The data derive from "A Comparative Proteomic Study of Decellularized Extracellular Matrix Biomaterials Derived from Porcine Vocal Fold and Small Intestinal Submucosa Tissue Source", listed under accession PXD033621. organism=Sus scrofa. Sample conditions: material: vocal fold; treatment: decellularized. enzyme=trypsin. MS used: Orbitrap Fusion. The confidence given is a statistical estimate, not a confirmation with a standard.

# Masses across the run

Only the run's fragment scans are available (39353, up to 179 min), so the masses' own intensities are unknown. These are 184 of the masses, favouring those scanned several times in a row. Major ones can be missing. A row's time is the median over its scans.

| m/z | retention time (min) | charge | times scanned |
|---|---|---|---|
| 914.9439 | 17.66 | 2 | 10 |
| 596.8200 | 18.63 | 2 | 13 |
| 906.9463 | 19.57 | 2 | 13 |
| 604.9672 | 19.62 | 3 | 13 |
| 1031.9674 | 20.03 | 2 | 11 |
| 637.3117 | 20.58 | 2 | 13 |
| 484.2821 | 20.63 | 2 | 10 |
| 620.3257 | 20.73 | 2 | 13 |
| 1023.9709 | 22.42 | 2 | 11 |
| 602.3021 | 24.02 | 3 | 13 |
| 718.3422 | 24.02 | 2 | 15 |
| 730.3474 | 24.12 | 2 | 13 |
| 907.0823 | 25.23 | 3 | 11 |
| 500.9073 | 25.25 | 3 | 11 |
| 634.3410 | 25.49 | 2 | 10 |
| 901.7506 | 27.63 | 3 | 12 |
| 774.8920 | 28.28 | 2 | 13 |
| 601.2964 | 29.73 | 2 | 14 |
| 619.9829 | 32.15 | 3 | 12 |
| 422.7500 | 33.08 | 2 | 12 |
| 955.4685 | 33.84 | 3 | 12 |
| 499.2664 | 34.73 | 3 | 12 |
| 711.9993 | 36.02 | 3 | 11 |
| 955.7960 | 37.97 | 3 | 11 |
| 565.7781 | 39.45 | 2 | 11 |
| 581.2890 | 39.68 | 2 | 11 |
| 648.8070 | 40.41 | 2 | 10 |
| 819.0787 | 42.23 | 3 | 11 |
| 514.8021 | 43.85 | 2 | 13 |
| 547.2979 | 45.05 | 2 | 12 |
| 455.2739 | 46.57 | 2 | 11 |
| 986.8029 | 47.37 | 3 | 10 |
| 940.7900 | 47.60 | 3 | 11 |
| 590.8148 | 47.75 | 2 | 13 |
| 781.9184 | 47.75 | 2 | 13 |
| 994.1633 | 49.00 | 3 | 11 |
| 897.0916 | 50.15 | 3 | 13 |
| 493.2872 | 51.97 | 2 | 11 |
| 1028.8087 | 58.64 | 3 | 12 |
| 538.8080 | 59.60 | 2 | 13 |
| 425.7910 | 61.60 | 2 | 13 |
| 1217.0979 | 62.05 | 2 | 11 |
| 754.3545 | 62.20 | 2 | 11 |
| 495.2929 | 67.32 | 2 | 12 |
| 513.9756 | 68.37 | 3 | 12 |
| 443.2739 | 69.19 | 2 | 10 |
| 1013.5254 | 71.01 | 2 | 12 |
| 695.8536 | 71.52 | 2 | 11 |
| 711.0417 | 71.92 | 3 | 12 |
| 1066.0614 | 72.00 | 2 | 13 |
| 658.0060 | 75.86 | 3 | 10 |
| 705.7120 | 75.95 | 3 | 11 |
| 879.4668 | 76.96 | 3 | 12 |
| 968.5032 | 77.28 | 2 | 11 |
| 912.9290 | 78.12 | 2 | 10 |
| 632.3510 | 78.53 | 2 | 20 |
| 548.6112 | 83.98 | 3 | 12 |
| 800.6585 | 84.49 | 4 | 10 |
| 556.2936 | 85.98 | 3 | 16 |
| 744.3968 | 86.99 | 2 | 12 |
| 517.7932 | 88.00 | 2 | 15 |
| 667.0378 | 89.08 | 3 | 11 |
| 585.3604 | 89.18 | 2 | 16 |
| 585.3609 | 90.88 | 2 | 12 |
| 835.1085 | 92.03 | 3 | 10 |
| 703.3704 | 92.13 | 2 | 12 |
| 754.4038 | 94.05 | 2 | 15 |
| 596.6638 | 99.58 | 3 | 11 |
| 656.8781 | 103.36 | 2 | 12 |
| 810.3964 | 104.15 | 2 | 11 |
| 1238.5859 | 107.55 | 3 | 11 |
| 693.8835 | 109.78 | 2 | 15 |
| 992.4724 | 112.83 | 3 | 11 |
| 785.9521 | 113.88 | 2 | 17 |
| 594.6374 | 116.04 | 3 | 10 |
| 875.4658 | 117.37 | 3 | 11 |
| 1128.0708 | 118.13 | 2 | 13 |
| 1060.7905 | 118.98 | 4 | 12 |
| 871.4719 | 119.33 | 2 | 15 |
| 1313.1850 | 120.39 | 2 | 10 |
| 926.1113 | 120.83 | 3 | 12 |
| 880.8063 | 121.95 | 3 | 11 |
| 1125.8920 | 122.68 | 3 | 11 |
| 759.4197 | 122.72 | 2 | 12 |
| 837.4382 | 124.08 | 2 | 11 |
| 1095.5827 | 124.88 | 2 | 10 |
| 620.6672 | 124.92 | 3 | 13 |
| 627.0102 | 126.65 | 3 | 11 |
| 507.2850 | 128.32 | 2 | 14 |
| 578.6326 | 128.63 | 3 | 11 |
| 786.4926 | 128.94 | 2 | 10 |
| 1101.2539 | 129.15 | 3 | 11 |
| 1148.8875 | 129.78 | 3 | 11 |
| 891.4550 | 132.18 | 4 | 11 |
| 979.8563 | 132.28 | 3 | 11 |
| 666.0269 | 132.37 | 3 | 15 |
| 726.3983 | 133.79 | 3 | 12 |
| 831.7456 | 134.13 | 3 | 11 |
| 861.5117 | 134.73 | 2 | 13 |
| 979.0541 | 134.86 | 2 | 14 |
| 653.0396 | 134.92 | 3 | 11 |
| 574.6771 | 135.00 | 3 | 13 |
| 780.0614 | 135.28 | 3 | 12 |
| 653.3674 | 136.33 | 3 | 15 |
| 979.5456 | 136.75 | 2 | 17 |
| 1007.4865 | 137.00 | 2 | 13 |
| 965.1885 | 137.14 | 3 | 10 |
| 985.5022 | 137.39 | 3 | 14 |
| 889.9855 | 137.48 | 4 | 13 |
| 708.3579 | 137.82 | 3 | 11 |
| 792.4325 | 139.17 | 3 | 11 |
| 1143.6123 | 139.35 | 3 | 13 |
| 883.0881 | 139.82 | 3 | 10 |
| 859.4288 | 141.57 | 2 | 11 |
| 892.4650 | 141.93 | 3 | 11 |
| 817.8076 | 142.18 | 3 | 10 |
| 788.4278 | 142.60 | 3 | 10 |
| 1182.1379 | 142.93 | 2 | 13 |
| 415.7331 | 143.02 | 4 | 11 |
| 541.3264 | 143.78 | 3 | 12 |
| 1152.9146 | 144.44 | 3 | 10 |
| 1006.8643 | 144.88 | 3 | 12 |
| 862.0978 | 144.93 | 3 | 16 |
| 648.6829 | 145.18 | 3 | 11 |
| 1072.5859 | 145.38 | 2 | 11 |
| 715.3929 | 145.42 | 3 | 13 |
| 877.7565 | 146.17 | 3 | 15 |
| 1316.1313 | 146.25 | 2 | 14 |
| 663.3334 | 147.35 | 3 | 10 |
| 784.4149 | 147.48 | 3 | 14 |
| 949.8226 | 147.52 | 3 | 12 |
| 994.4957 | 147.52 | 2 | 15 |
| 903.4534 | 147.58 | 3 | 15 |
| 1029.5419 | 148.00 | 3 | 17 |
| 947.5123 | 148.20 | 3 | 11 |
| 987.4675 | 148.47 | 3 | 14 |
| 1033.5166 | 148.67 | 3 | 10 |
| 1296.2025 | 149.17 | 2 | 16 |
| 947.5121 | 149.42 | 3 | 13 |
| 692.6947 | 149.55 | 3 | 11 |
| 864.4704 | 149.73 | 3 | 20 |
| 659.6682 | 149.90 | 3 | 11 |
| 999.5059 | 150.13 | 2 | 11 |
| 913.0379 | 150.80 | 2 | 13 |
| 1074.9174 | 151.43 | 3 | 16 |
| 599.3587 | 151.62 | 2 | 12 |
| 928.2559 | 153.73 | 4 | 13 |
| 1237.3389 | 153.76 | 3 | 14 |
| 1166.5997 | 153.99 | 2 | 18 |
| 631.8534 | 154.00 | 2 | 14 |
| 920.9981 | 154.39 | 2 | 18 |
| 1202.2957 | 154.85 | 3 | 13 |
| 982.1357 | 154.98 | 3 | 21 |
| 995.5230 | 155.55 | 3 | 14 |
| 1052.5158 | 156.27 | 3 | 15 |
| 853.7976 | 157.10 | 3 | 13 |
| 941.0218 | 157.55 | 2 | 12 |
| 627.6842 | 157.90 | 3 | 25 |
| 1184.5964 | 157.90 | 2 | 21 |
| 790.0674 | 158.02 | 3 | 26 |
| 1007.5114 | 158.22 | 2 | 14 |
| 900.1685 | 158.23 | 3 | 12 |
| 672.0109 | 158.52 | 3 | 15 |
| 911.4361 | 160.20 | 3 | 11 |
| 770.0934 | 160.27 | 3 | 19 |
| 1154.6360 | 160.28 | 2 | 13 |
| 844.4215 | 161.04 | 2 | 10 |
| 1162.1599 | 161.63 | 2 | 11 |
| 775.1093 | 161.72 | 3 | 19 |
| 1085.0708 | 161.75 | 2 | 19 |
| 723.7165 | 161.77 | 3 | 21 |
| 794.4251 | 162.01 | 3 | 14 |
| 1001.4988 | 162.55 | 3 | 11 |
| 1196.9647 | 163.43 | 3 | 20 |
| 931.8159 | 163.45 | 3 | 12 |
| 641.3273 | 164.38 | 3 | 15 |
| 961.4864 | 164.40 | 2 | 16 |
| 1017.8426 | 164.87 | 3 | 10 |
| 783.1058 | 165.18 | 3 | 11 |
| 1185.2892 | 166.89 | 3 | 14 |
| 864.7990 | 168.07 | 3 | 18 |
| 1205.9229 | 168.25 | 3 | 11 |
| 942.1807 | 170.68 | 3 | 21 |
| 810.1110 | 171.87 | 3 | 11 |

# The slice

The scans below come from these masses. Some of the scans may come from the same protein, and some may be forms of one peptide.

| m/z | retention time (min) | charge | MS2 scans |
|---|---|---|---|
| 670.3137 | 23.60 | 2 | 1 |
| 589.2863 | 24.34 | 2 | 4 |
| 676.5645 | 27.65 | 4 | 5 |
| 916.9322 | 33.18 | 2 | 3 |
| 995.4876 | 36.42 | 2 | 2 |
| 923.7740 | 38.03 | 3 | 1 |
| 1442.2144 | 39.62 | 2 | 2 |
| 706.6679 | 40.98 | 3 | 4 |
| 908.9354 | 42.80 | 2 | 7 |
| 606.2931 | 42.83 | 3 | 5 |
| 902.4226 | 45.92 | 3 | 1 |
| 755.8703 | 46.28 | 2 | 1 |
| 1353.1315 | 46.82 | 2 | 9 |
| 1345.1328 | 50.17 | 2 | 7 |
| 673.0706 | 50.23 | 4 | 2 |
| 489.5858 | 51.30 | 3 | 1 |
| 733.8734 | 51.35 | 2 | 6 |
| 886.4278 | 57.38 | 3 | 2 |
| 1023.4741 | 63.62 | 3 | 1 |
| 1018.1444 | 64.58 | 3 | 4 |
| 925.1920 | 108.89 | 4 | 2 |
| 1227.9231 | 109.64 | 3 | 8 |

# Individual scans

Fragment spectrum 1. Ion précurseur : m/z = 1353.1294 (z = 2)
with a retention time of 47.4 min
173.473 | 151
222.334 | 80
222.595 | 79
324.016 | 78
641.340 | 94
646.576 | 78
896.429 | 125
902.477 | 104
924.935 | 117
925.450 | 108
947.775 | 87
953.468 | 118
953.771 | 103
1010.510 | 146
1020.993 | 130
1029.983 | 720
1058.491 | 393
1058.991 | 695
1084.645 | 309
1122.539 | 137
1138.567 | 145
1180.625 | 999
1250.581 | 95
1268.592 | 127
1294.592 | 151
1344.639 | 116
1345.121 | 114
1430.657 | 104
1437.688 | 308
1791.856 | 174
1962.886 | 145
Possible identities:
* GFSGLQGPP[Oxidation]GPP[Oxidation]GSP[Oxidation]GEQGPSGASGPAGPR 0.35
From: Collagen type I alpha 1 chain (COL1A1, A0A8D1NJM6), if the peptide is right
Assignments:
641.34,y7
896.43,y20(2+)
924.94,y21(2+)
953.47,y11
1010.51,y12
1020.99,y23-18(2+)
1029.98,y23(2+)
1058.49,y24(2+)
1058.99,y24(2+) isotope
1122.54,y25(2+)
1138.57,y13
1250.58,b14-18
1268.59,b14
1344.64,p-17(2+)
1437.69,y16
1791.86,y20

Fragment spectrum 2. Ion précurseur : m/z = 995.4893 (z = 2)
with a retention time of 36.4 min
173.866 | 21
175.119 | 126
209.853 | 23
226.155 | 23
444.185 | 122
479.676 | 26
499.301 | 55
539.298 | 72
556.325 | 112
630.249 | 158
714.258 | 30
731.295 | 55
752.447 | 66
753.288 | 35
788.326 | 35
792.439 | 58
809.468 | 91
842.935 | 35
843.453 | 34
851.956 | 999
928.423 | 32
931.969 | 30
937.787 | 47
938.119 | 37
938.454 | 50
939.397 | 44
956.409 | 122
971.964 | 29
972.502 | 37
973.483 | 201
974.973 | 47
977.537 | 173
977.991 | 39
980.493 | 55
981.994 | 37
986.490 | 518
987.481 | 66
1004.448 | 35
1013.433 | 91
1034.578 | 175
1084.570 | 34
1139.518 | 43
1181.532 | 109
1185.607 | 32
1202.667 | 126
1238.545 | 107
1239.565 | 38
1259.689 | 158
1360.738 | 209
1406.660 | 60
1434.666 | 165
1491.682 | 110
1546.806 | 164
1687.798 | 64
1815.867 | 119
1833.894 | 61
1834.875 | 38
Possible identities:
* S[Formyl]GDRGETGPAGPAGPVGPVGAR 0.45
* [Formyl]-SGDRGETGPAGPAGPVGPVGAR 0.40
These differ only in where the modification sits.
From: Collagen type I alpha 1 chain (COL1A1, A0A8D1NJM6), if the peptide is right
Assignments (best match):
175.12,y1
444.19,b4
499.30,y5
539.30,y6-17
556.33,y6
630.25,b6
731.30,b7
752.45,y8
788.33,b8
792.44,y9-17
809.47,y9
851.96,y19(2+)
956.41,b10
986.49,p-18(2+)
1013.43,b11
1034.58,y12
1181.53,b13
1202.67,y14
1238.55,b14
1259.69,y15
1360.74,y16
1434.67,b16
1491.68,b17
1546.81,y18
1687.80,b19
1815.87,b21

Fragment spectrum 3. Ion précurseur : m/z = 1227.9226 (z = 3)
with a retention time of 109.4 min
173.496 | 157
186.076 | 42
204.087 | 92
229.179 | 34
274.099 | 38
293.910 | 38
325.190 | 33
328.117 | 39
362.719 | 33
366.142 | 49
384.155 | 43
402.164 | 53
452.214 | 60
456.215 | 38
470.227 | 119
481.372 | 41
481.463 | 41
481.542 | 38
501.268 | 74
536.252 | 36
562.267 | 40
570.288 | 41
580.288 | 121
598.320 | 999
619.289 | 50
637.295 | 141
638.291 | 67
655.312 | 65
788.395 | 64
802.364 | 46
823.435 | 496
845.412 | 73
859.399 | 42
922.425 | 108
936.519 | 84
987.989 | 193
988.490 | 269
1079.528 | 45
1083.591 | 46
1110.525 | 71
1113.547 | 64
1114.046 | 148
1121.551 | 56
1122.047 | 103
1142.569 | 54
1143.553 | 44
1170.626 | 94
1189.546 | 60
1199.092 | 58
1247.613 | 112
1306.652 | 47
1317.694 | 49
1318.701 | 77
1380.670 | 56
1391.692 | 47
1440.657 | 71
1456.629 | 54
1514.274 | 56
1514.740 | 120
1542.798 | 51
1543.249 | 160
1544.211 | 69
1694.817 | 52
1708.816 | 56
Possible identities:
* TGDAGPVGPP[Oxidation]GP[Oxidation]PGPPGP[Oxidation]PGPPSGGFDFSFLPQPPQEK 0.10
* TGDAGPVGP[Oxidation]PGPP[Oxidation]GPPGP[Oxidation]PGPPSGGFDFSFLPQPPQEK 0.10
* TGDAGPVGP[Oxidation]PGP[Oxidation]PGPPGPP[Oxidation]GPPSGGFDFSFLPQPPQEK 0.10
* TGDAGPVGP[Oxidation]PGP[Oxidation]PGPP[Oxidation]GPPGPPSGGFDFSFLPQPPQEK 0.05
These differ only in where the modification sits.
From: Collagen type I alpha 1 chain (COL1A1, A0A8D1NJM6), if the peptide is right
Assignments (best match):
274.10,b3
325.19,internal-AGPV
384.16,b5-18
402.16,b5
452.21,internal-PPQE
501.27,y4
598.32,y5
637.30,b8-18
655.31,b8
823.44,y7
922.43,b11
936.52,y8
987.99,y18(2+)
988.49,y18(2+) isotope
1083.59,y9
1121.55,y21(2+)
1122.05,y21(2+) isotope
1170.63,y10
1189.55,b14
1317.69,y11
1318.70,y11 isotope
1380.67,y27(2+)
1440.66,b17

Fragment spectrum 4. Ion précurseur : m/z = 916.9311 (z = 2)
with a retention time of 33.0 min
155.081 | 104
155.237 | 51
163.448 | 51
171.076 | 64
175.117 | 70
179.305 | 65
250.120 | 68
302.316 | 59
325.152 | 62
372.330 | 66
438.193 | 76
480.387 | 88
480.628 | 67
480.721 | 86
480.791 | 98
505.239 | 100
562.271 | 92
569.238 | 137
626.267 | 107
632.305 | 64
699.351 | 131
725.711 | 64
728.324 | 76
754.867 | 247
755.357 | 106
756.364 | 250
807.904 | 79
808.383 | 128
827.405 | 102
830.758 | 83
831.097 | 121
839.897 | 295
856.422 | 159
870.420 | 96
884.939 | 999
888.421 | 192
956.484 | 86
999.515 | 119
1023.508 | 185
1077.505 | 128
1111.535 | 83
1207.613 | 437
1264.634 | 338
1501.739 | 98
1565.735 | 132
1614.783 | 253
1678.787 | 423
Possible identities:
* GPP[Oxidation]GPM[Oxidation]GPP[Oxidation]GLAGPPGESGR 0.40
* GPP[Oxidation]GP[Oxidation]MGPP[Oxidation]GLAGPPGESGR 0.30
These differ only in where the modification sits.
From: Collagen type I alpha 1 chain (COL1A1, A0A8D1NJM6), if the peptide is right
Assignments (best match):
155.08,b2
171.08,internal-P[Oxidation]G
175.12,y1
250.12,b3-18
325.15,b4
505.24,y5
569.24,b6
626.27,b7
699.35,y7
754.87,y16(2+)
756.36,y8
807.90,y18-64(2+)
827.41,y9
839.90,y18(2+)
856.42,y19-64(2+)
884.94,p-64(2+)
888.42,y19(2+)
1077.51,b12
1207.61,y13
1264.63,y14
1501.74,y17-64
1565.74,y17
1614.78,y18-64
1678.79,y18

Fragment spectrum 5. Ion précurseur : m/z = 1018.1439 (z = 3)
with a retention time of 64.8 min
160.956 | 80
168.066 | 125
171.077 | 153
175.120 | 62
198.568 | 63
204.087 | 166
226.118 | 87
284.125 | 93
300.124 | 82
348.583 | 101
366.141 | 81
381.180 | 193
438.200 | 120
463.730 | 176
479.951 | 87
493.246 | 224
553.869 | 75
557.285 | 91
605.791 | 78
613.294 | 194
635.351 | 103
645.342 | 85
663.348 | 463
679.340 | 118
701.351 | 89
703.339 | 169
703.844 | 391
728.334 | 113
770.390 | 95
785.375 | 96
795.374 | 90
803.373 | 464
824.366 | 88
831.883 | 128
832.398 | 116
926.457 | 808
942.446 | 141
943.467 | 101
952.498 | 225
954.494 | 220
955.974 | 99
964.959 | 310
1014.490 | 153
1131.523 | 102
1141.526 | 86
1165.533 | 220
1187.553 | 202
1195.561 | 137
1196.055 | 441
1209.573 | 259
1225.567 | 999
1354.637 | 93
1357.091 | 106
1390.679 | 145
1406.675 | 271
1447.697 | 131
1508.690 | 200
Possible identities:
* GLP[Oxidation]GPPGAP[Oxidation]GPQGFQGPPGEP[Oxidation]GEPGASGPMGPR 0.15
* GLPGPP[Oxidation]GAP[Oxidation]GPQGFQGPPGEP[Oxidation]GEPGASGPMGPR 0.15
These differ only in where the modification sits.
From: Collagen type I alpha 1 chain (COL1A1, A0A8D1NJM6), if the peptide is right
Assignments (best match):
171.08,internal-P[Oxidation]G
175.12,y1
226.12,internal-PQ
284.13,internal-PGE
381.18,internal-PPGE
463.73,y10(2+)
493.25,internal-P[Oxidation]GPPGA
557.29,y5
613.29,y13(2+)
635.35,a8
645.34,b8-18
663.35,b8
701.35,y7
803.37,y17(2+)
831.88,y18(2+)
926.46,y10
1195.56,y25(2+)
1225.57,y13
1390.68,b15
1447.70,b16
1508.69,y16

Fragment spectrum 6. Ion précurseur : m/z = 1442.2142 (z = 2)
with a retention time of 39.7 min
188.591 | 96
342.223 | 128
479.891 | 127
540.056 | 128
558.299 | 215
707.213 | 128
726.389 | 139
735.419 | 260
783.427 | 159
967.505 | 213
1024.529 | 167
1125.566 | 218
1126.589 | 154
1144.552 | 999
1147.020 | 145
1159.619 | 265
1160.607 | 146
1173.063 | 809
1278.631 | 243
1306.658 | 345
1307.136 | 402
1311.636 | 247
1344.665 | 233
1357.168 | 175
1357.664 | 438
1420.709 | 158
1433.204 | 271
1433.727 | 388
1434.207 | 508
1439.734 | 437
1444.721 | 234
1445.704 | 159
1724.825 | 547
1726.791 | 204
Possible identities:
* GLTGPIGPP[Oxidation]GPAGAP[Oxidation]GDKGETGPSGPAGPTGAR 0.35
From: Collagen type I alpha 1 chain (COL1A1, A0A8D1NJM6), if the peptide is right
Assignments:
558.30,y6
726.39,y8
967.51,y11
1024.53,y12
1125.57,y13
1144.55,y26(2+)
1159.62,b14
1173.06,y27(2+)
1306.66,y30(2+)
1311.64,y15
1357.17,y31(2+)
1357.66,y31(2+) isotope
1433.20,p-18(2+)
1433.73,p-17(2+)
1439.73,y16
1444.72,b17
1724.83,y19

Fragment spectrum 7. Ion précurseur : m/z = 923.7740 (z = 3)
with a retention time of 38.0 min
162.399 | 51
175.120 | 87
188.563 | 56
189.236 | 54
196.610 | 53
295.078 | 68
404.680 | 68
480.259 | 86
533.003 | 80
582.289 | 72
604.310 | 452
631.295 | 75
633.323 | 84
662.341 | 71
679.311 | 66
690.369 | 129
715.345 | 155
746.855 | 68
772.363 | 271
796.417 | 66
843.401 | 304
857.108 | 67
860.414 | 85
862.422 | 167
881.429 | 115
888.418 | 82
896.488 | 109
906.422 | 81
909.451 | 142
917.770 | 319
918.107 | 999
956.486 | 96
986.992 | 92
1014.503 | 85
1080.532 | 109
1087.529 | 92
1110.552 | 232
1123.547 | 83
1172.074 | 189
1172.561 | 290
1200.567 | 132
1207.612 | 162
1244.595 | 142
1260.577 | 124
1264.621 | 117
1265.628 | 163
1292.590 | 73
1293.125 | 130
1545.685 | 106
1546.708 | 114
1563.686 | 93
Possible identities:
* QGPSGPSGERGPP[Oxidation]GPMGPPGLAGPP[Oxidation]GESGR 0.35
From: Collagen type I alpha 1 chain (COL1A1, A0A8D1NJM6), if the peptide is right
Assignments:
175.12,y1
604.31,y13(2+)
679.31,b15-17(2+)
715.35,y7
746.86,y16(2+)
772.36,y8
843.40,y9
917.77,p-18(3+)
918.11,p-17(3+)
956.49,y10
986.99,y21(2+)
1110.55,y12
1123.55,y24(2+)
1172.07,y25(2+)
1200.57,y26(2+)
1207.61,y13
1260.58,b14-17
1264.62,y14
1265.63,y14 isotope
1292.59,y28(2+)
1545.69,b17-17

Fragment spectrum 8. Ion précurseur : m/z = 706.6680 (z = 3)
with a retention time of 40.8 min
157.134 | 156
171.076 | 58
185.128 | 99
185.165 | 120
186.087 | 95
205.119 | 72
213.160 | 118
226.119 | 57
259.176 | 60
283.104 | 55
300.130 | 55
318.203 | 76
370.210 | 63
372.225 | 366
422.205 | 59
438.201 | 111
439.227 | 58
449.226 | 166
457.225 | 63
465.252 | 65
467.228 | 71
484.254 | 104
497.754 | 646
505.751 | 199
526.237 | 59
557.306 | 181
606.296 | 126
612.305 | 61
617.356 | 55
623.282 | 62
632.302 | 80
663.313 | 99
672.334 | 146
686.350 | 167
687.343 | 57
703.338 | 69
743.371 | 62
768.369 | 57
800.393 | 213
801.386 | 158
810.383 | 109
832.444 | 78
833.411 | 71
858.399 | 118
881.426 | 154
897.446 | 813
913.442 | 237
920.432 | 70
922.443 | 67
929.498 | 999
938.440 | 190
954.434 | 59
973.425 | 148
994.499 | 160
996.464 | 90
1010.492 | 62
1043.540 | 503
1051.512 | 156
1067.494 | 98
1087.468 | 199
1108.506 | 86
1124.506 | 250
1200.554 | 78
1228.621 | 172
Possible identities: none found

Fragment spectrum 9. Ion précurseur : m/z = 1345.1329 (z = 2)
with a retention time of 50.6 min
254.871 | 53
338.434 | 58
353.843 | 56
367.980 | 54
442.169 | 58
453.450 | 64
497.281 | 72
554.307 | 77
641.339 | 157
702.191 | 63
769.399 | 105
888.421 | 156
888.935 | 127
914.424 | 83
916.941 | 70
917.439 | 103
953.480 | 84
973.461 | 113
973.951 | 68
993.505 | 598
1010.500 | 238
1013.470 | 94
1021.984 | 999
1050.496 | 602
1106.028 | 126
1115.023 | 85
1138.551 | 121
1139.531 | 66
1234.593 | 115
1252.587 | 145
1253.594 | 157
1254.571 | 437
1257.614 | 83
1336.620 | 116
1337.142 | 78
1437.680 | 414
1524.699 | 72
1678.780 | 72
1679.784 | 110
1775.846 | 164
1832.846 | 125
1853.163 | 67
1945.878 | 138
Possible identities:
* GFSGLQGPP[Oxidation]GPPGSP[Oxidation]GEQGPSGASGPAGPR 0.75
From: Collagen type I alpha 1 chain (COL1A1, A0A8D1NJM6), if the peptide is right
Assignments:
497.28,y5
554.31,y6
641.34,y7
769.40,y9
888.42,y20(2+)
914.42,b10
916.94,y21(2+)
917.44,y21(2+) isotope
953.48,y11
973.46,y22(2+)
1010.50,y12
1013.47,y23-17(2+)
1021.98,y23(2+)
1050.50,y24(2+)
1106.03,y25-17(2+)
1138.55,y13
1234.59,b14-18
1252.59,b14
1253.59,b14 isotope
1336.62,p-17(2+)
1437.68,y16
1524.70,y17
1678.78,y19
1679.78,b18
1775.85,y20
1832.85,y21
1945.88,y22

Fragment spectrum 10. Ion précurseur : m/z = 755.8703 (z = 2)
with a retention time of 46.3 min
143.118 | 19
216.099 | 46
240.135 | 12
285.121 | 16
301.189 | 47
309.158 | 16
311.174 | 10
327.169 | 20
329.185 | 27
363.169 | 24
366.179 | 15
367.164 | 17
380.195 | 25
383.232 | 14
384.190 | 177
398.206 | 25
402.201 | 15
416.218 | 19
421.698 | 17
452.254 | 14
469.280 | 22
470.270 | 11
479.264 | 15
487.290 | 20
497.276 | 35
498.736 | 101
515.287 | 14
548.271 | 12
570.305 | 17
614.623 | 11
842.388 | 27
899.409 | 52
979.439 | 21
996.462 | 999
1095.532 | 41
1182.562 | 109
Possible identities: unidentified

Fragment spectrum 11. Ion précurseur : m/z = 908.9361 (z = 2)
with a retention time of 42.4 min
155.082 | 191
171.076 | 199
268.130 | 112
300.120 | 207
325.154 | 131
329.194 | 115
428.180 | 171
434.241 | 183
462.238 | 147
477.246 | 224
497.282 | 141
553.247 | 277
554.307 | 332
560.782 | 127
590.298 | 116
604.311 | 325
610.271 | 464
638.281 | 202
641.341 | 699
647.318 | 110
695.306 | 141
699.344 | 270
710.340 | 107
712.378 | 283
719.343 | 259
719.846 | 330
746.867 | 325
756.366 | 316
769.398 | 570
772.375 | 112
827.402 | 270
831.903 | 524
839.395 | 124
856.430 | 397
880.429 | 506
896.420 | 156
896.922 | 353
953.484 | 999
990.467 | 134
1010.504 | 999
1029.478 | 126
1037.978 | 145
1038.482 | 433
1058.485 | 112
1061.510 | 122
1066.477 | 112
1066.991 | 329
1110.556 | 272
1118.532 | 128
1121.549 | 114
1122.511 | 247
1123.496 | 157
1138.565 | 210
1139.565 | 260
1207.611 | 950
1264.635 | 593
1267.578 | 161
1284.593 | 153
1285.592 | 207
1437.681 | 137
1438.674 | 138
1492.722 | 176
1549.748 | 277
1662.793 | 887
Possible identities:
* GPP[Oxidation]GPMGPP[Oxidation]GLAGPPGESGR 0.75
From: Collagen type I alpha 1 chain (COL1A1, A0A8D1NJM6), if the peptide is right
Assignments:
155.08,b2
171.08,internal-P[Oxidation]G
268.13,b3
325.15,b4
428.18,internal-PGESG
462.24,y10-17(2+)
553.25,b6
604.31,y13(2+)
610.27,b7
699.34,y7
746.87,y16(2+)
756.37,y8
827.40,y9
831.90,y18(2+)
880.43,y19(2+)
990.47,b11
1061.51,b12
1110.56,y12
1118.53,b13
1207.61,y13
1264.64,y14
1492.72,y16
1549.75,y17
1662.79,y18

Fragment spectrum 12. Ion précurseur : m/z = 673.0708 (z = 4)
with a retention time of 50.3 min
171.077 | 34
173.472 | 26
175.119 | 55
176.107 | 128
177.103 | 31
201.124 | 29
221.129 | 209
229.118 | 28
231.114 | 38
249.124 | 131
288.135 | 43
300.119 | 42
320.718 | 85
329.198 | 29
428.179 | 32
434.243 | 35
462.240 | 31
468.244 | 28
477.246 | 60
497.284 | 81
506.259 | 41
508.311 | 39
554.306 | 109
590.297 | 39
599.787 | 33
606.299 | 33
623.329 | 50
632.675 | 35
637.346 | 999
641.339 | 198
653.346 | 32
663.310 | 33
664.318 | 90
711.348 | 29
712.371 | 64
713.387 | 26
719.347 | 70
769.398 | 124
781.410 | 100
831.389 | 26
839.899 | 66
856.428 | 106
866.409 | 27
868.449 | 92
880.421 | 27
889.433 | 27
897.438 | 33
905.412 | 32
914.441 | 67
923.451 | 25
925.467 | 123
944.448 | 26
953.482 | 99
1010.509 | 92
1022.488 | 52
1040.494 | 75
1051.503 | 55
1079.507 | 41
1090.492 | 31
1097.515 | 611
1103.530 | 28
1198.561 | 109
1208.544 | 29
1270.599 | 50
Possible identities:
* GFSGLQGPP[Oxidation]GPPGSP[Oxidation]GEQGPSGASGPAGPR 0.40
* GFSGLQGPP[Oxidation]GPP[Oxidation]GSPGEQGPSGASGPAGPR 0.30
These differ only in where the modification sits.
From: Collagen type I alpha 1 chain (COL1A1, A0A8D1NJM6), if the peptide is right
Assignments (best match):
175.12,y1
177.10,a2
300.12,internal-P[Oxidation]GE
329.20,y3
428.18,internal-P[Oxidation]GEQ
434.24,a5
462.24,b5
468.24,y11-18(2+)
477.25,y11(2+)
497.28,y5
554.31,y6
590.30,b6
623.33,y7-18
641.34,y7
712.37,y8
719.35,y16(2+)
769.40,y9
831.39,y19-17(2+)
839.90,y19(2+)
856.43,y10
914.44,b10
953.48,y11
1010.51,y12

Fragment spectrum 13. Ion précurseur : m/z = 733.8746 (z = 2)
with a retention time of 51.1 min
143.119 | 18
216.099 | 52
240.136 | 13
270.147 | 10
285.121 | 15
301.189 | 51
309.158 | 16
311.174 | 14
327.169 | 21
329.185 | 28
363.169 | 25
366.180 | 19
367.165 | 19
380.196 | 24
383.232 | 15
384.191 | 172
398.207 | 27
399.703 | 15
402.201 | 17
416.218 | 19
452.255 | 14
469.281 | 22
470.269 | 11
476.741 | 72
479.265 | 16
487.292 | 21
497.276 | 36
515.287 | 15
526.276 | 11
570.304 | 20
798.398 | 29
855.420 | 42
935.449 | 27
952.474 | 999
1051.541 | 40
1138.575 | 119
Possible identities:
* SAGISVPGPMGPSGPR 0.99
From: Collagen type I alpha 1 chain (COL1A1, A0A8D1NJM6)
Assignments:
216.10,b3
301.19,a4
311.17,b4-18
329.19,b4
398.21,b5-18
399.70,y8(2+)
416.22,b5
476.74,y10(2+)
487.29,a6
497.28,b6-18
515.29,b6
526.28,y11(2+)
570.30,y6
798.40,y8
855.42,y9
935.45,y10-17
952.47,y10
1051.54,b12
1138.58,b13

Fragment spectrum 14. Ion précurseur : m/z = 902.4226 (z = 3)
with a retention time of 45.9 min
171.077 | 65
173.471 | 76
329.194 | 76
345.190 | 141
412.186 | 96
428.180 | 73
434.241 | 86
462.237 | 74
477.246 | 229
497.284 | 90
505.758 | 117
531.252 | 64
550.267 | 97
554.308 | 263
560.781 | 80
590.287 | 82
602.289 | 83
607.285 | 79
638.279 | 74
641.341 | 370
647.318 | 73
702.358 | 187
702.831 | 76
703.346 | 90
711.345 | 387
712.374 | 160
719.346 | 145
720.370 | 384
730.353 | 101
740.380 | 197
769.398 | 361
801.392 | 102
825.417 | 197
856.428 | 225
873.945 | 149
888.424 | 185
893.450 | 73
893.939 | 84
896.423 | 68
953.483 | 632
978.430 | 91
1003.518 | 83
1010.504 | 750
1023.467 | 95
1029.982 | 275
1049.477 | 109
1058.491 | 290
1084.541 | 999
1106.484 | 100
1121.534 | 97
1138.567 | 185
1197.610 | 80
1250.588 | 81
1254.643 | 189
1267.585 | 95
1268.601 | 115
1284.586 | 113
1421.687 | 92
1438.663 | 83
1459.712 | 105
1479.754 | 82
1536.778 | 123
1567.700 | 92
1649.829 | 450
Possible identities:
* GFSGLQGPP[Oxidation]GPP[Oxidation]GSP[Oxidation]GEQGPSGASGPAGPR 0.30
* GFSGLQGP[Oxidation]P[Oxidation]GPP[Oxidation]GSPGEQGPSGASGPAGPR 0.25
* GFSGLQGPP[Oxidation]GP[Oxidation]P[Oxidation]GSPGEQGPSGASGPAGPR 0.10
* GFSGLQGP[Oxidation]P[Oxidation]GPPGSP[Oxidation]GEQGPSGASGPAGPR 0.05
These differ only in where the modification sits.
From: Collagen type I alpha 1 chain (COL1A1, A0A8D1NJM6), if the peptide is right
Assignments (best match):
171.08,internal-P[Oxidation]G
329.19,y3
412.19,internal-EQGP
428.18,internal-P[Oxidation]GEQ
434.24,a5
462.24,b5
477.25,y11(2+)
497.28,y5
505.76,y12(2+)
554.31,y6
560.78,y13-18(2+)
590.29,b6
641.34,y7
647.32,b7
712.37,y8
719.35,y16(2+)
769.40,y9
856.43,y10
896.42,y20(2+)
953.48,y11
1010.50,y12
1029.98,y23(2+)
1049.48,y24-18(2+)
1058.49,y24(2+)
1121.53,y13-17
1138.57,y13
1250.59,b14-18
1268.60,b14
1438.66,b16
1567.70,b17

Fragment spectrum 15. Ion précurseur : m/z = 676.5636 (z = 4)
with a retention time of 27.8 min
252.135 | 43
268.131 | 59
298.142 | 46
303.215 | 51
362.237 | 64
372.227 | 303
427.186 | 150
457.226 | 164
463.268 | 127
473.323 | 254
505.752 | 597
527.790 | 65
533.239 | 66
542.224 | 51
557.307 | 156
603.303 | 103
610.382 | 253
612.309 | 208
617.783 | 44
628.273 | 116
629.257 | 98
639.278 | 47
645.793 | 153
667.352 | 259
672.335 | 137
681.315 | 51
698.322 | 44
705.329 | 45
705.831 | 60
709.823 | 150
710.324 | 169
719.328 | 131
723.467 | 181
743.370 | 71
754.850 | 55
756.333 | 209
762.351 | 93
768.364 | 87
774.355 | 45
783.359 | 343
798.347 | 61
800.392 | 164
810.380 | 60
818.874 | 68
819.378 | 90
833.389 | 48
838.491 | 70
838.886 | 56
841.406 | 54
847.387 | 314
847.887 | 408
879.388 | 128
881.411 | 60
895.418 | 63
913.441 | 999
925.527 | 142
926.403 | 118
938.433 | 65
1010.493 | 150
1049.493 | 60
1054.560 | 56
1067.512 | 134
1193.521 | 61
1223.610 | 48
Possible identities:
* GAP[Oxidation]GDRGEP[Oxidation]GPP[Oxidation]GPAGFAGPP[Oxidation]GADGQPGAK 0.70
From: Collagen type I alpha 1 chain (COL1A1, A0A8D1NJM6), if the peptide is right
Assignments:
268.13,internal-P[Oxidation]GP
372.23,y4
457.23,y10(2+)
505.75,y11(2+)
542.22,internal-P[Oxidation]GADGQ
557.31,y6
628.27,internal-P[Oxidation]GDRGE
645.79,b14(2+)
672.34,y7
681.32,b15(2+)
709.82,b16(2+)
710.32,b16(2+) isotope
743.37,y8
756.33,b8
774.36,b17-18(2+)
783.36,b17(2+)
800.39,y9
818.87,b18(2+)
819.38,b18(2+) isotope
847.39,b19(2+)
847.89,b19(2+) isotope
913.44,y10
926.40,b10
1010.49,y11
1067.51,y12
1193.52,b13

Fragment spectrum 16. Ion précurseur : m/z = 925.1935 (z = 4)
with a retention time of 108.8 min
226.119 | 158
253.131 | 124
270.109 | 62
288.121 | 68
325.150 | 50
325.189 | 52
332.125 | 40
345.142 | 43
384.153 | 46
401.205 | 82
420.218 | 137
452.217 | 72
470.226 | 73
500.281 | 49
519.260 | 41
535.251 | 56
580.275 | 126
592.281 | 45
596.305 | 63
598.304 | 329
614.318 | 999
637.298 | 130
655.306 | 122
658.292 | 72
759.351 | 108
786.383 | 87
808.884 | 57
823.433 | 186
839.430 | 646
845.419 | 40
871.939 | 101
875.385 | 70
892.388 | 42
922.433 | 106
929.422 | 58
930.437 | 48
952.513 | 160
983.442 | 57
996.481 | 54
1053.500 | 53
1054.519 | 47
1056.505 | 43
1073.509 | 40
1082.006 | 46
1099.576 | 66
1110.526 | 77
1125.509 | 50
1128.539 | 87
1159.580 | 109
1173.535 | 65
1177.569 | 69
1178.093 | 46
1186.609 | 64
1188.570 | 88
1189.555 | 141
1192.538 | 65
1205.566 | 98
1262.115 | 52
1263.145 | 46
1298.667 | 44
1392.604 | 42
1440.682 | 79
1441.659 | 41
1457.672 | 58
Possible identities:
* TGDAGPVGPP[Oxidation]GPP[Oxidation]GPPGP[Oxidation]PGPPSGGFDFSFLPQP[Oxidation]PQEK 0.15
* TGDAGPVGPP[Oxidation]GP[Oxidation]PGPPGPP[Oxidation]GPPSGGFDFSFLPQP[Oxidation]PQEK 0.15
These differ only in where the modification sits.
From: Collagen type I alpha 1 chain (COL1A1, A0A8D1NJM6), if the peptide is right
Assignments (best match):
226.12,internal-PQ
325.15,internal-GPP[Oxidation]G
325.19,internal-AGPV
345.14,b4
384.15,b5-18
420.22,y7(2+)
519.26,internal-PP[Oxidation]GPPG
535.25,internal-PP[Oxidation]GPP[Oxidation]G
580.28,b7-18
596.31,y5-18
614.32,y5
637.30,b8-18
655.31,b8
839.43,y7
922.43,b11
952.51,y8
1099.58,y9
1186.61,y10
1189.56,b14
1440.68,b17

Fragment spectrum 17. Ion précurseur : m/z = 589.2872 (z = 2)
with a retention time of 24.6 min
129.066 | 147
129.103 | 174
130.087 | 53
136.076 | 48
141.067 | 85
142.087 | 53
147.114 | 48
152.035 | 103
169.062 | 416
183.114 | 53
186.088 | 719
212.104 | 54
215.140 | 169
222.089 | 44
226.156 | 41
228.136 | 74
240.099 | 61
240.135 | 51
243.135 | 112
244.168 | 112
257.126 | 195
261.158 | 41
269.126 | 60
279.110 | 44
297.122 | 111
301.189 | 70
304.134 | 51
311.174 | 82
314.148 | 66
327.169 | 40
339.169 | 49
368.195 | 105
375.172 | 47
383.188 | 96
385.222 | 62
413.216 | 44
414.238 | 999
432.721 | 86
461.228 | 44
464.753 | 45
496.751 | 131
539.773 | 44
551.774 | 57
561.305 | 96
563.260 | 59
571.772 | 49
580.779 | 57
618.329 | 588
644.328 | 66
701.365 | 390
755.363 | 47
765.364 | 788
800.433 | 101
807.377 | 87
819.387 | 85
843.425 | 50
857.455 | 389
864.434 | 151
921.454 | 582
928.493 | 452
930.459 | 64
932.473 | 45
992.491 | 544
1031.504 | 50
Possible identities:
* GQAGVM[Oxidation]GFP[Oxidation]GPK 0.90
From: Collagen type I alpha 1 chain (COL1A1, A0A8D1NJM6)
Assignments:
129.07,internal-AG
129.10,y1-18
130.09,y1-17
147.11,y1
169.06,b2-17
186.09,b2
226.16,y2-18
228.14,internal-AGV
240.10,b3-17
244.17,y2
257.13,b3
297.12,b4-17
301.19,y3
304.13,internal-GVM[Oxidation]
314.15,b4
375.17,internal-AGVM[Oxidation]
383.19,y7(2+)
385.22,a5
413.22,b5
414.24,y4
432.72,y8(2+)
461.23,y9(2+)
464.75,y10-64(2+)
496.75,y10(2+)
561.31,y5
580.78,p-17(2+)
618.33,y6
701.37,y7-64
765.36,y7
800.43,y8-64
857.46,y9-64
864.43,y8
921.45,y9
928.49,y10-64
992.49,y10

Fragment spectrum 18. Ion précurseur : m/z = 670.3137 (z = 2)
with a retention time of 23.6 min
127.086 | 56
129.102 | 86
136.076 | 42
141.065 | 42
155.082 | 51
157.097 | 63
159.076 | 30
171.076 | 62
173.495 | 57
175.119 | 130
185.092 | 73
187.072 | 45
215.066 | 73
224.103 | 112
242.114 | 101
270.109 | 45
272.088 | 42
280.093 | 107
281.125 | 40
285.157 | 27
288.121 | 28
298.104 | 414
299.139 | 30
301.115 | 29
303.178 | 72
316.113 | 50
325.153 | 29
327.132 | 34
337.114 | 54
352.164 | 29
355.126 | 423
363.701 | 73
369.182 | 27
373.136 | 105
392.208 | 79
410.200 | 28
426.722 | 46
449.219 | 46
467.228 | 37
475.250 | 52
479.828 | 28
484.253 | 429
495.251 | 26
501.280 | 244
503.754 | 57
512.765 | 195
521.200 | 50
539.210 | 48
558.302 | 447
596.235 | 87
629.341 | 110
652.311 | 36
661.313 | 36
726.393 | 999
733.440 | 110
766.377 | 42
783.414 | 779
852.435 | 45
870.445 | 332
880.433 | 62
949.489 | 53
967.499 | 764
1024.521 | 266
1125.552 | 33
Possible identities:
* [Formyl]-GETGPSGPAGPTGAR 0.80
From: Collagen type I alpha 1 chain (COL1A1, A0A8D1NJM6), if the peptide is right
Assignments:
127.09,internal-GP-28
141.07,internal-TG-18
155.08,internal-GP
157.10,internal-PS-28
159.08,internal-TG
175.12,y1
185.09,internal-PS
187.07,a2
215.07,b2
224.10,internal-GPS-18
242.11,internal-GPS
288.12,a3
298.10,b3-18
303.18,y3
316.11,b3
355.13,b4-18
363.70,y8(2+)
373.14,b4
392.21,y9(2+)
426.72,y10-18(2+)
467.23,internal-PSGPAG
475.25,y11-18(2+)
484.25,y11(2+)
501.28,y5
503.75,y12-18(2+)
512.77,y12(2+)
539.21,b6-18
558.30,y6
596.24,b7-18
629.34,y7
661.31,p-18(2+)
726.39,y8
783.41,y9
852.44,y10-18
870.45,y10
949.49,y11-18
967.50,y11
1024.52,y12

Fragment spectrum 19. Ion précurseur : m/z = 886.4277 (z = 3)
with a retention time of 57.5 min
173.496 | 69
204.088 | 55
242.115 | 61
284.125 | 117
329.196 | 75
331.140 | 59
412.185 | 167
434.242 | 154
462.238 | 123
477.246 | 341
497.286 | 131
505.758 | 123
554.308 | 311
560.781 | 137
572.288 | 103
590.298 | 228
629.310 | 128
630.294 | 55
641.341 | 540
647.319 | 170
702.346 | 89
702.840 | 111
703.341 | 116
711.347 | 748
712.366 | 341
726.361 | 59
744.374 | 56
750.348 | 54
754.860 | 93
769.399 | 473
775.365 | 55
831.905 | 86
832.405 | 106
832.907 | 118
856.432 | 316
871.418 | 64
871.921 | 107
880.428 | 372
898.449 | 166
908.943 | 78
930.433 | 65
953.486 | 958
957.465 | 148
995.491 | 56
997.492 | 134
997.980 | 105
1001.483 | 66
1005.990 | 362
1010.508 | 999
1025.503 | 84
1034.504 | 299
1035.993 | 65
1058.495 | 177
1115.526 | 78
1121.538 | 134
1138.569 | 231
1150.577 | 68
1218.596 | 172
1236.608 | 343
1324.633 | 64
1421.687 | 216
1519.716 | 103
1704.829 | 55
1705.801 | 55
Possible identities:
* GFSGLQGPPGPPGSPGEQGPSGASGPAGPR 0.99
From: Collagen type I alpha 1 chain (COL1A1, A0A8D1NJM6)
Assignments:
242.12,internal-PGS
284.13,internal-PGE
329.20,y3
331.14,b4-18
412.19,internal-PGEQ
434.24,a5
462.24,b5
477.25,y11(2+)
497.29,y5
505.76,y12(2+)
554.31,y6
560.78,y13-18(2+)
572.29,b6-18
590.30,b6
629.31,b7-18
630.29,b7-17
641.34,y7
647.32,b7
702.35,y16-18(2+)
702.84,y16-17(2+)
703.34,y16-17(2+) isotope
711.35,y16(2+)
726.36,b8-18
744.37,b8
754.86,y17(2+)
769.40,y9
831.91,y19(2+)
832.41,y19(2+) isotope
832.91,y19(2+) 2nd isotope
856.43,y10
871.42,y20-18(2+)
871.92,y20-17(2+)
880.43,y20(2+)
898.45,b10
908.94,y21(2+)
953.49,y11
957.47,y22(2+)
1005.99,y23(2+)
1010.51,y12
1025.50,y24-18(2+)
1034.50,y24(2+)
1121.54,y13-17
1138.57,y13
1218.60,b14-18
1236.61,b14
1324.63,y15
1421.69,y16
1519.72,b17

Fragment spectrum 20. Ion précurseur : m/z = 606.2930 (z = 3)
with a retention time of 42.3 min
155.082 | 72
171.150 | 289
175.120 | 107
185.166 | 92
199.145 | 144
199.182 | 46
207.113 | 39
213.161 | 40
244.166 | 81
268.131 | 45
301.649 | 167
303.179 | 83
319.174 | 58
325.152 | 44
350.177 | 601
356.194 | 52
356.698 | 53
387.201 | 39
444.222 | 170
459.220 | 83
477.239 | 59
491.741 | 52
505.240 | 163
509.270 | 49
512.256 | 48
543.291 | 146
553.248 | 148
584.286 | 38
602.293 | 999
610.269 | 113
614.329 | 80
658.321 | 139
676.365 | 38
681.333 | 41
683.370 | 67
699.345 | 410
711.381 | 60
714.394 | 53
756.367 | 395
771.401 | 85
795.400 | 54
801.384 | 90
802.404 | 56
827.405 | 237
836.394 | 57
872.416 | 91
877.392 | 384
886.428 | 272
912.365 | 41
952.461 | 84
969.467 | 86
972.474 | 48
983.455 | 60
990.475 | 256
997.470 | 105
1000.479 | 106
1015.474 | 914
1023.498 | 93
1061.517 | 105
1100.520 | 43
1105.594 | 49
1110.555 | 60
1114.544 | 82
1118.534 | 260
Possible identities:
* GPP[Oxidation]GPMGPP[Oxidation]GLAGPPGESGR 0.70
From: Collagen type I alpha 1 chain (COL1A1, A0A8D1NJM6), if the peptide is right
Assignments:
155.08,b2
175.12,y1
268.13,b3
301.65,y6(2+)
319.17,y3
325.15,b4
350.18,y7(2+)
505.24,y5
509.27,internal-PP[Oxidation]GLAG
553.25,b6
584.29,y6-18
602.29,y6
610.27,b7
681.33,y7-18
699.35,y7
756.37,y8
827.41,y9
877.39,b10
972.47,b11-18
990.48,b11
1061.52,b12
1100.52,b13-18
1110.56,y12
1118.53,b13

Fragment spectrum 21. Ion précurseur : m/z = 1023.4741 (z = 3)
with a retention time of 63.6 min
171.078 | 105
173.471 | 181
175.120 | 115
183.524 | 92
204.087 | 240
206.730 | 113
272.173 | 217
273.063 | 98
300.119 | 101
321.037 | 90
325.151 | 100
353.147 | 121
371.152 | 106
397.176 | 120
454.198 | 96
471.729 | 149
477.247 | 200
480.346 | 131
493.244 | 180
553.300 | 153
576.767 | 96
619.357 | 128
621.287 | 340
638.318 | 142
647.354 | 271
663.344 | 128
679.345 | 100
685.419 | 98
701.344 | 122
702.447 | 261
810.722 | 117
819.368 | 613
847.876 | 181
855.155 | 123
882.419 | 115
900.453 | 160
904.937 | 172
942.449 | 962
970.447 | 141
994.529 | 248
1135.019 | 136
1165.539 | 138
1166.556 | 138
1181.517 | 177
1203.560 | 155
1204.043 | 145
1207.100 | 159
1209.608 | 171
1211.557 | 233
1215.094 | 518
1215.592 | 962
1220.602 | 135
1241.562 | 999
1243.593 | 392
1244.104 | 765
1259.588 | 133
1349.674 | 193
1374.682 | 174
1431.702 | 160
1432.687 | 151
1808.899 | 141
Possible identities:
* GLPGPPGAP[Oxidation]GPQGFQGPP[Oxidation]GEP[Oxidation]GEP[Oxidation]GASGPMGPR 0.35
From: Collagen type I alpha 1 chain (COL1A1, A0A8D1NJM6), if the peptide is right
Assignments:
175.12,y1
272.17,y2
300.12,internal-P[Oxidation]GE
325.15,internal-GPP[Oxidation]G
397.18,internal-PP[Oxidation]GE
471.73,y10(2+)
477.25,internal-PGPPGA
493.24,internal-PPGAP[Oxidation]G
619.36,a8
621.29,y13(2+)
647.35,b8
701.34,y7
819.37,y17(2+)
847.88,y18(2+)
942.45,y10
1211.56,y25(2+)
1241.56,y13
1374.68,b15
1431.70,b16

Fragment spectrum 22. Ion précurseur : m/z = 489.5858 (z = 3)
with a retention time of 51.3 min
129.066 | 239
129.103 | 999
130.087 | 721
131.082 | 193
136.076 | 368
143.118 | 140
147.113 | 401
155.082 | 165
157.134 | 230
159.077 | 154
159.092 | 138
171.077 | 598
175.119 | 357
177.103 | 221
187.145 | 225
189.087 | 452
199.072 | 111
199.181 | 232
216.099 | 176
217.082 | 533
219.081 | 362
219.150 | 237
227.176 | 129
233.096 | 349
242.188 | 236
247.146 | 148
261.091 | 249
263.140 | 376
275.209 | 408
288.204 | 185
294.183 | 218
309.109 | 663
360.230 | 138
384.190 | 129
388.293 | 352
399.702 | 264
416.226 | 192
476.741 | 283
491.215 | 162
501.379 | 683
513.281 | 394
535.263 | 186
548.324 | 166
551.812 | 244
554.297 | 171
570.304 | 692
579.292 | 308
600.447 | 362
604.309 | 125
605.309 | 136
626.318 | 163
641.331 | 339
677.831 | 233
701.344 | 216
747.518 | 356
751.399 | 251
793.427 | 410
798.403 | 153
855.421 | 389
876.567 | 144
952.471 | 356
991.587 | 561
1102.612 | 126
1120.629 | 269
Same neutral mass as scan 13, in a different charge state and at about the same time. The peaks in common include that scan's b3, y6, y8, y8(2+), y9, y10 and y10(2+).
Possible identities:
* SAGISVPGPMGPSGPR 0.99
From: Collagen type I alpha 1 chain (COL1A1, A0A8D1NJM6)
Assignments:
131.08,a2
159.08,b2
175.12,y1
216.10,b3
399.70,y8(2+)
416.23,y4
476.74,y10(2+)
513.28,y5
570.30,y6
701.34,y7
798.40,y8
855.42,y9
952.47,y10

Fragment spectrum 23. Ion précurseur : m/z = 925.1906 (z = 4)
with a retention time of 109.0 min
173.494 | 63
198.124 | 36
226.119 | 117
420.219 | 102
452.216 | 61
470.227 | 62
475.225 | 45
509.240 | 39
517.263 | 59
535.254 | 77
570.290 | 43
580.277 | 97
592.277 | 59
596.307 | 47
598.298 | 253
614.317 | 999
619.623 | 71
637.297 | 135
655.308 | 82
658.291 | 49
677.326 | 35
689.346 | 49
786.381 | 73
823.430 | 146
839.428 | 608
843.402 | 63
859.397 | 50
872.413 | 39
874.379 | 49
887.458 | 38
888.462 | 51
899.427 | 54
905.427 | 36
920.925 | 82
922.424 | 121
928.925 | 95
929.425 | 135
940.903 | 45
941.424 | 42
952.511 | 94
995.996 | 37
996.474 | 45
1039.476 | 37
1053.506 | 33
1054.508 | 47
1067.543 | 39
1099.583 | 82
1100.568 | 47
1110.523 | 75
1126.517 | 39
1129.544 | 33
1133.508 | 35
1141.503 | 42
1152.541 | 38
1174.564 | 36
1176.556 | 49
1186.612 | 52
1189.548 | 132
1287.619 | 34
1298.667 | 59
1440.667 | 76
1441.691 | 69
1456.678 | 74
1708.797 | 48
Possible identities:
* TGDAGPVGPP[Oxidation]GPP[Oxidation]GPPGP[Oxidation]PGPPSGGFDFSFLPQPP[Oxidation]QEK 0.15
* TGDAGPVGPP[Oxidation]GP[Oxidation]PGPPGPP[Oxidation]GPPSGGFDFSFLPQPP[Oxidation]QEK 0.15
* TGDAGPVGPP[Oxidation]GP[Oxidation]PGPP[Oxidation]GPPGPPSGGFDFSFLPQPP[Oxidation]QEK 0.05
These differ only in where the modification sits.
From: Collagen type I alpha 1 chain (COL1A1, A0A8D1NJM6), if the peptide is right
Assignments (best match):
198.12,internal-PQ-28
226.12,internal-PQ
420.22,y7(2+)
517.26,y4
535.25,internal-PP[Oxidation]GPP[Oxidation]G
580.28,b7-18
596.31,y5-18
614.32,y5
637.30,b8-18
655.31,b8
839.43,y7
920.93,p-17(4+)
922.42,b11
952.51,y8
996.00,y18(2+)
1099.58,y9
1129.54,y21(2+)
1186.61,y10
1189.55,b14
1440.67,b17

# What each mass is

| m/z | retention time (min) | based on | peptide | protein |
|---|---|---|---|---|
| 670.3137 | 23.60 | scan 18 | [Formyl]-GETGPSGPAGPTGAR (uncertain) | COL1A1, if the peptide is right |
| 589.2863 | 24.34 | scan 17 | GQAGVM[Oxidation]GFP[Oxidation]GPK | COL1A1 |
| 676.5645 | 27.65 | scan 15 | GAP[Oxidation]GDRGEP[Oxidation]GPP[Oxidation]GPAGFAGPP[Oxidation]GADGQPGAK (uncertain) | COL1A1, if the peptide is right |
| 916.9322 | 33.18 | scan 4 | GPP[Oxidation]GPM[Oxidation]GPP[Oxidation]GLAGPPGESGR (only a guess) | COL1A1, if the peptide is right |
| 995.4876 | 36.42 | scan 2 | S[Formyl]GDRGETGPAGPAGPVGPVGAR (only a guess) | COL1A1, if the peptide is right |
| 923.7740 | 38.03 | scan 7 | QGPSGPSGERGPP[Oxidation]GPMGPPGLAGPP[Oxidation]GESGR (only a guess) | COL1A1, if the peptide is right |
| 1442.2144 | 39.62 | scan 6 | GLTGPIGPP[Oxidation]GPAGAP[Oxidation]GDKGETGPSGPAGPTGAR (only a guess) | COL1A1, if the peptide is right |
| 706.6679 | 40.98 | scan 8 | unknown | - |
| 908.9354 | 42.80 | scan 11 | GPP[Oxidation]GPMGPP[Oxidation]GLAGPPGESGR (uncertain) | COL1A1, if the peptide is right |
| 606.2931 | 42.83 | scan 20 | GPP[Oxidation]GPMGPP[Oxidation]GLAGPPGESGR (uncertain) | COL1A1, if the peptide is right |
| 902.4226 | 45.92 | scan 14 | GFSGLQGPP[Oxidation]GPP[Oxidation]GSP[Oxidation]GEQGPSGASGPAGPR (only a guess) | COL1A1, if the peptide is right |
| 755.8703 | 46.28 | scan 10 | unknown | - |
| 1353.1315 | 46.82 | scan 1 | GFSGLQGPP[Oxidation]GPP[Oxidation]GSP[Oxidation]GEQGPSGASGPAGPR (only a guess) | COL1A1, if the peptide is right |
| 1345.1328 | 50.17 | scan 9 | GFSGLQGPP[Oxidation]GPPGSP[Oxidation]GEQGPSGASGPAGPR (uncertain) | COL1A1, if the peptide is right |
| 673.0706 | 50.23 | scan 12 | GFSGLQGPP[Oxidation]GPPGSP[Oxidation]GEQGPSGASGPAGPR (only a guess) | COL1A1, if the peptide is right |
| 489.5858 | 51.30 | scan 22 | SAGISVPGPMGPSGPR | COL1A1 |
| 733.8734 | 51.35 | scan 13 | SAGISVPGPMGPSGPR | COL1A1 |
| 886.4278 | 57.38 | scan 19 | GFSGLQGPPGPPGSPGEQGPSGASGPAGPR | COL1A1 |
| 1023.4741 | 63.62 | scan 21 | GLPGPPGAP[Oxidation]GPQGFQGPP[Oxidation]GEP[Oxidation]GEP[Oxidation]GASGPMGPR (only a guess) | COL1A1, if the peptide is right |
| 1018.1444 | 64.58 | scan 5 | GLP[Oxidation]GPPGAP[Oxidation]GPQGFQGPPGEP[Oxidation]GEPGASGPMGPR (only a guess) | COL1A1, if the peptide is right |
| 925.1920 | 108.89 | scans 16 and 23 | TGDAGPVGPP[Oxidation]GPP[Oxidation]GPPGP[Oxidation]PGPPSGGFDFSFLPQPP[Oxidation]QEK (only a guess) | COL1A1, if the peptide is right |
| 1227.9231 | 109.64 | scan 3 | TGDAGPVGPP[Oxidation]GP[Oxidation]PGPPGP[Oxidation]PGPPSGGFDFSFLPQPPQEK (only a guess) | COL1A1, if the peptide is right |

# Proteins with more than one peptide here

- Scans 13, 17, 19 and 22: 3 peptides of Collagen type I alpha 1 chain (COL1A1, A0A8D1NJM6). These scans cover residues 174-189, 577-588 and 1114-1143 of its 1486 residues. Scans 1, 2, 3, 4, 5, 6, 7, 9, 11, 12, 14, 15, 16, 18, 20, 21 and 23 may belong here too.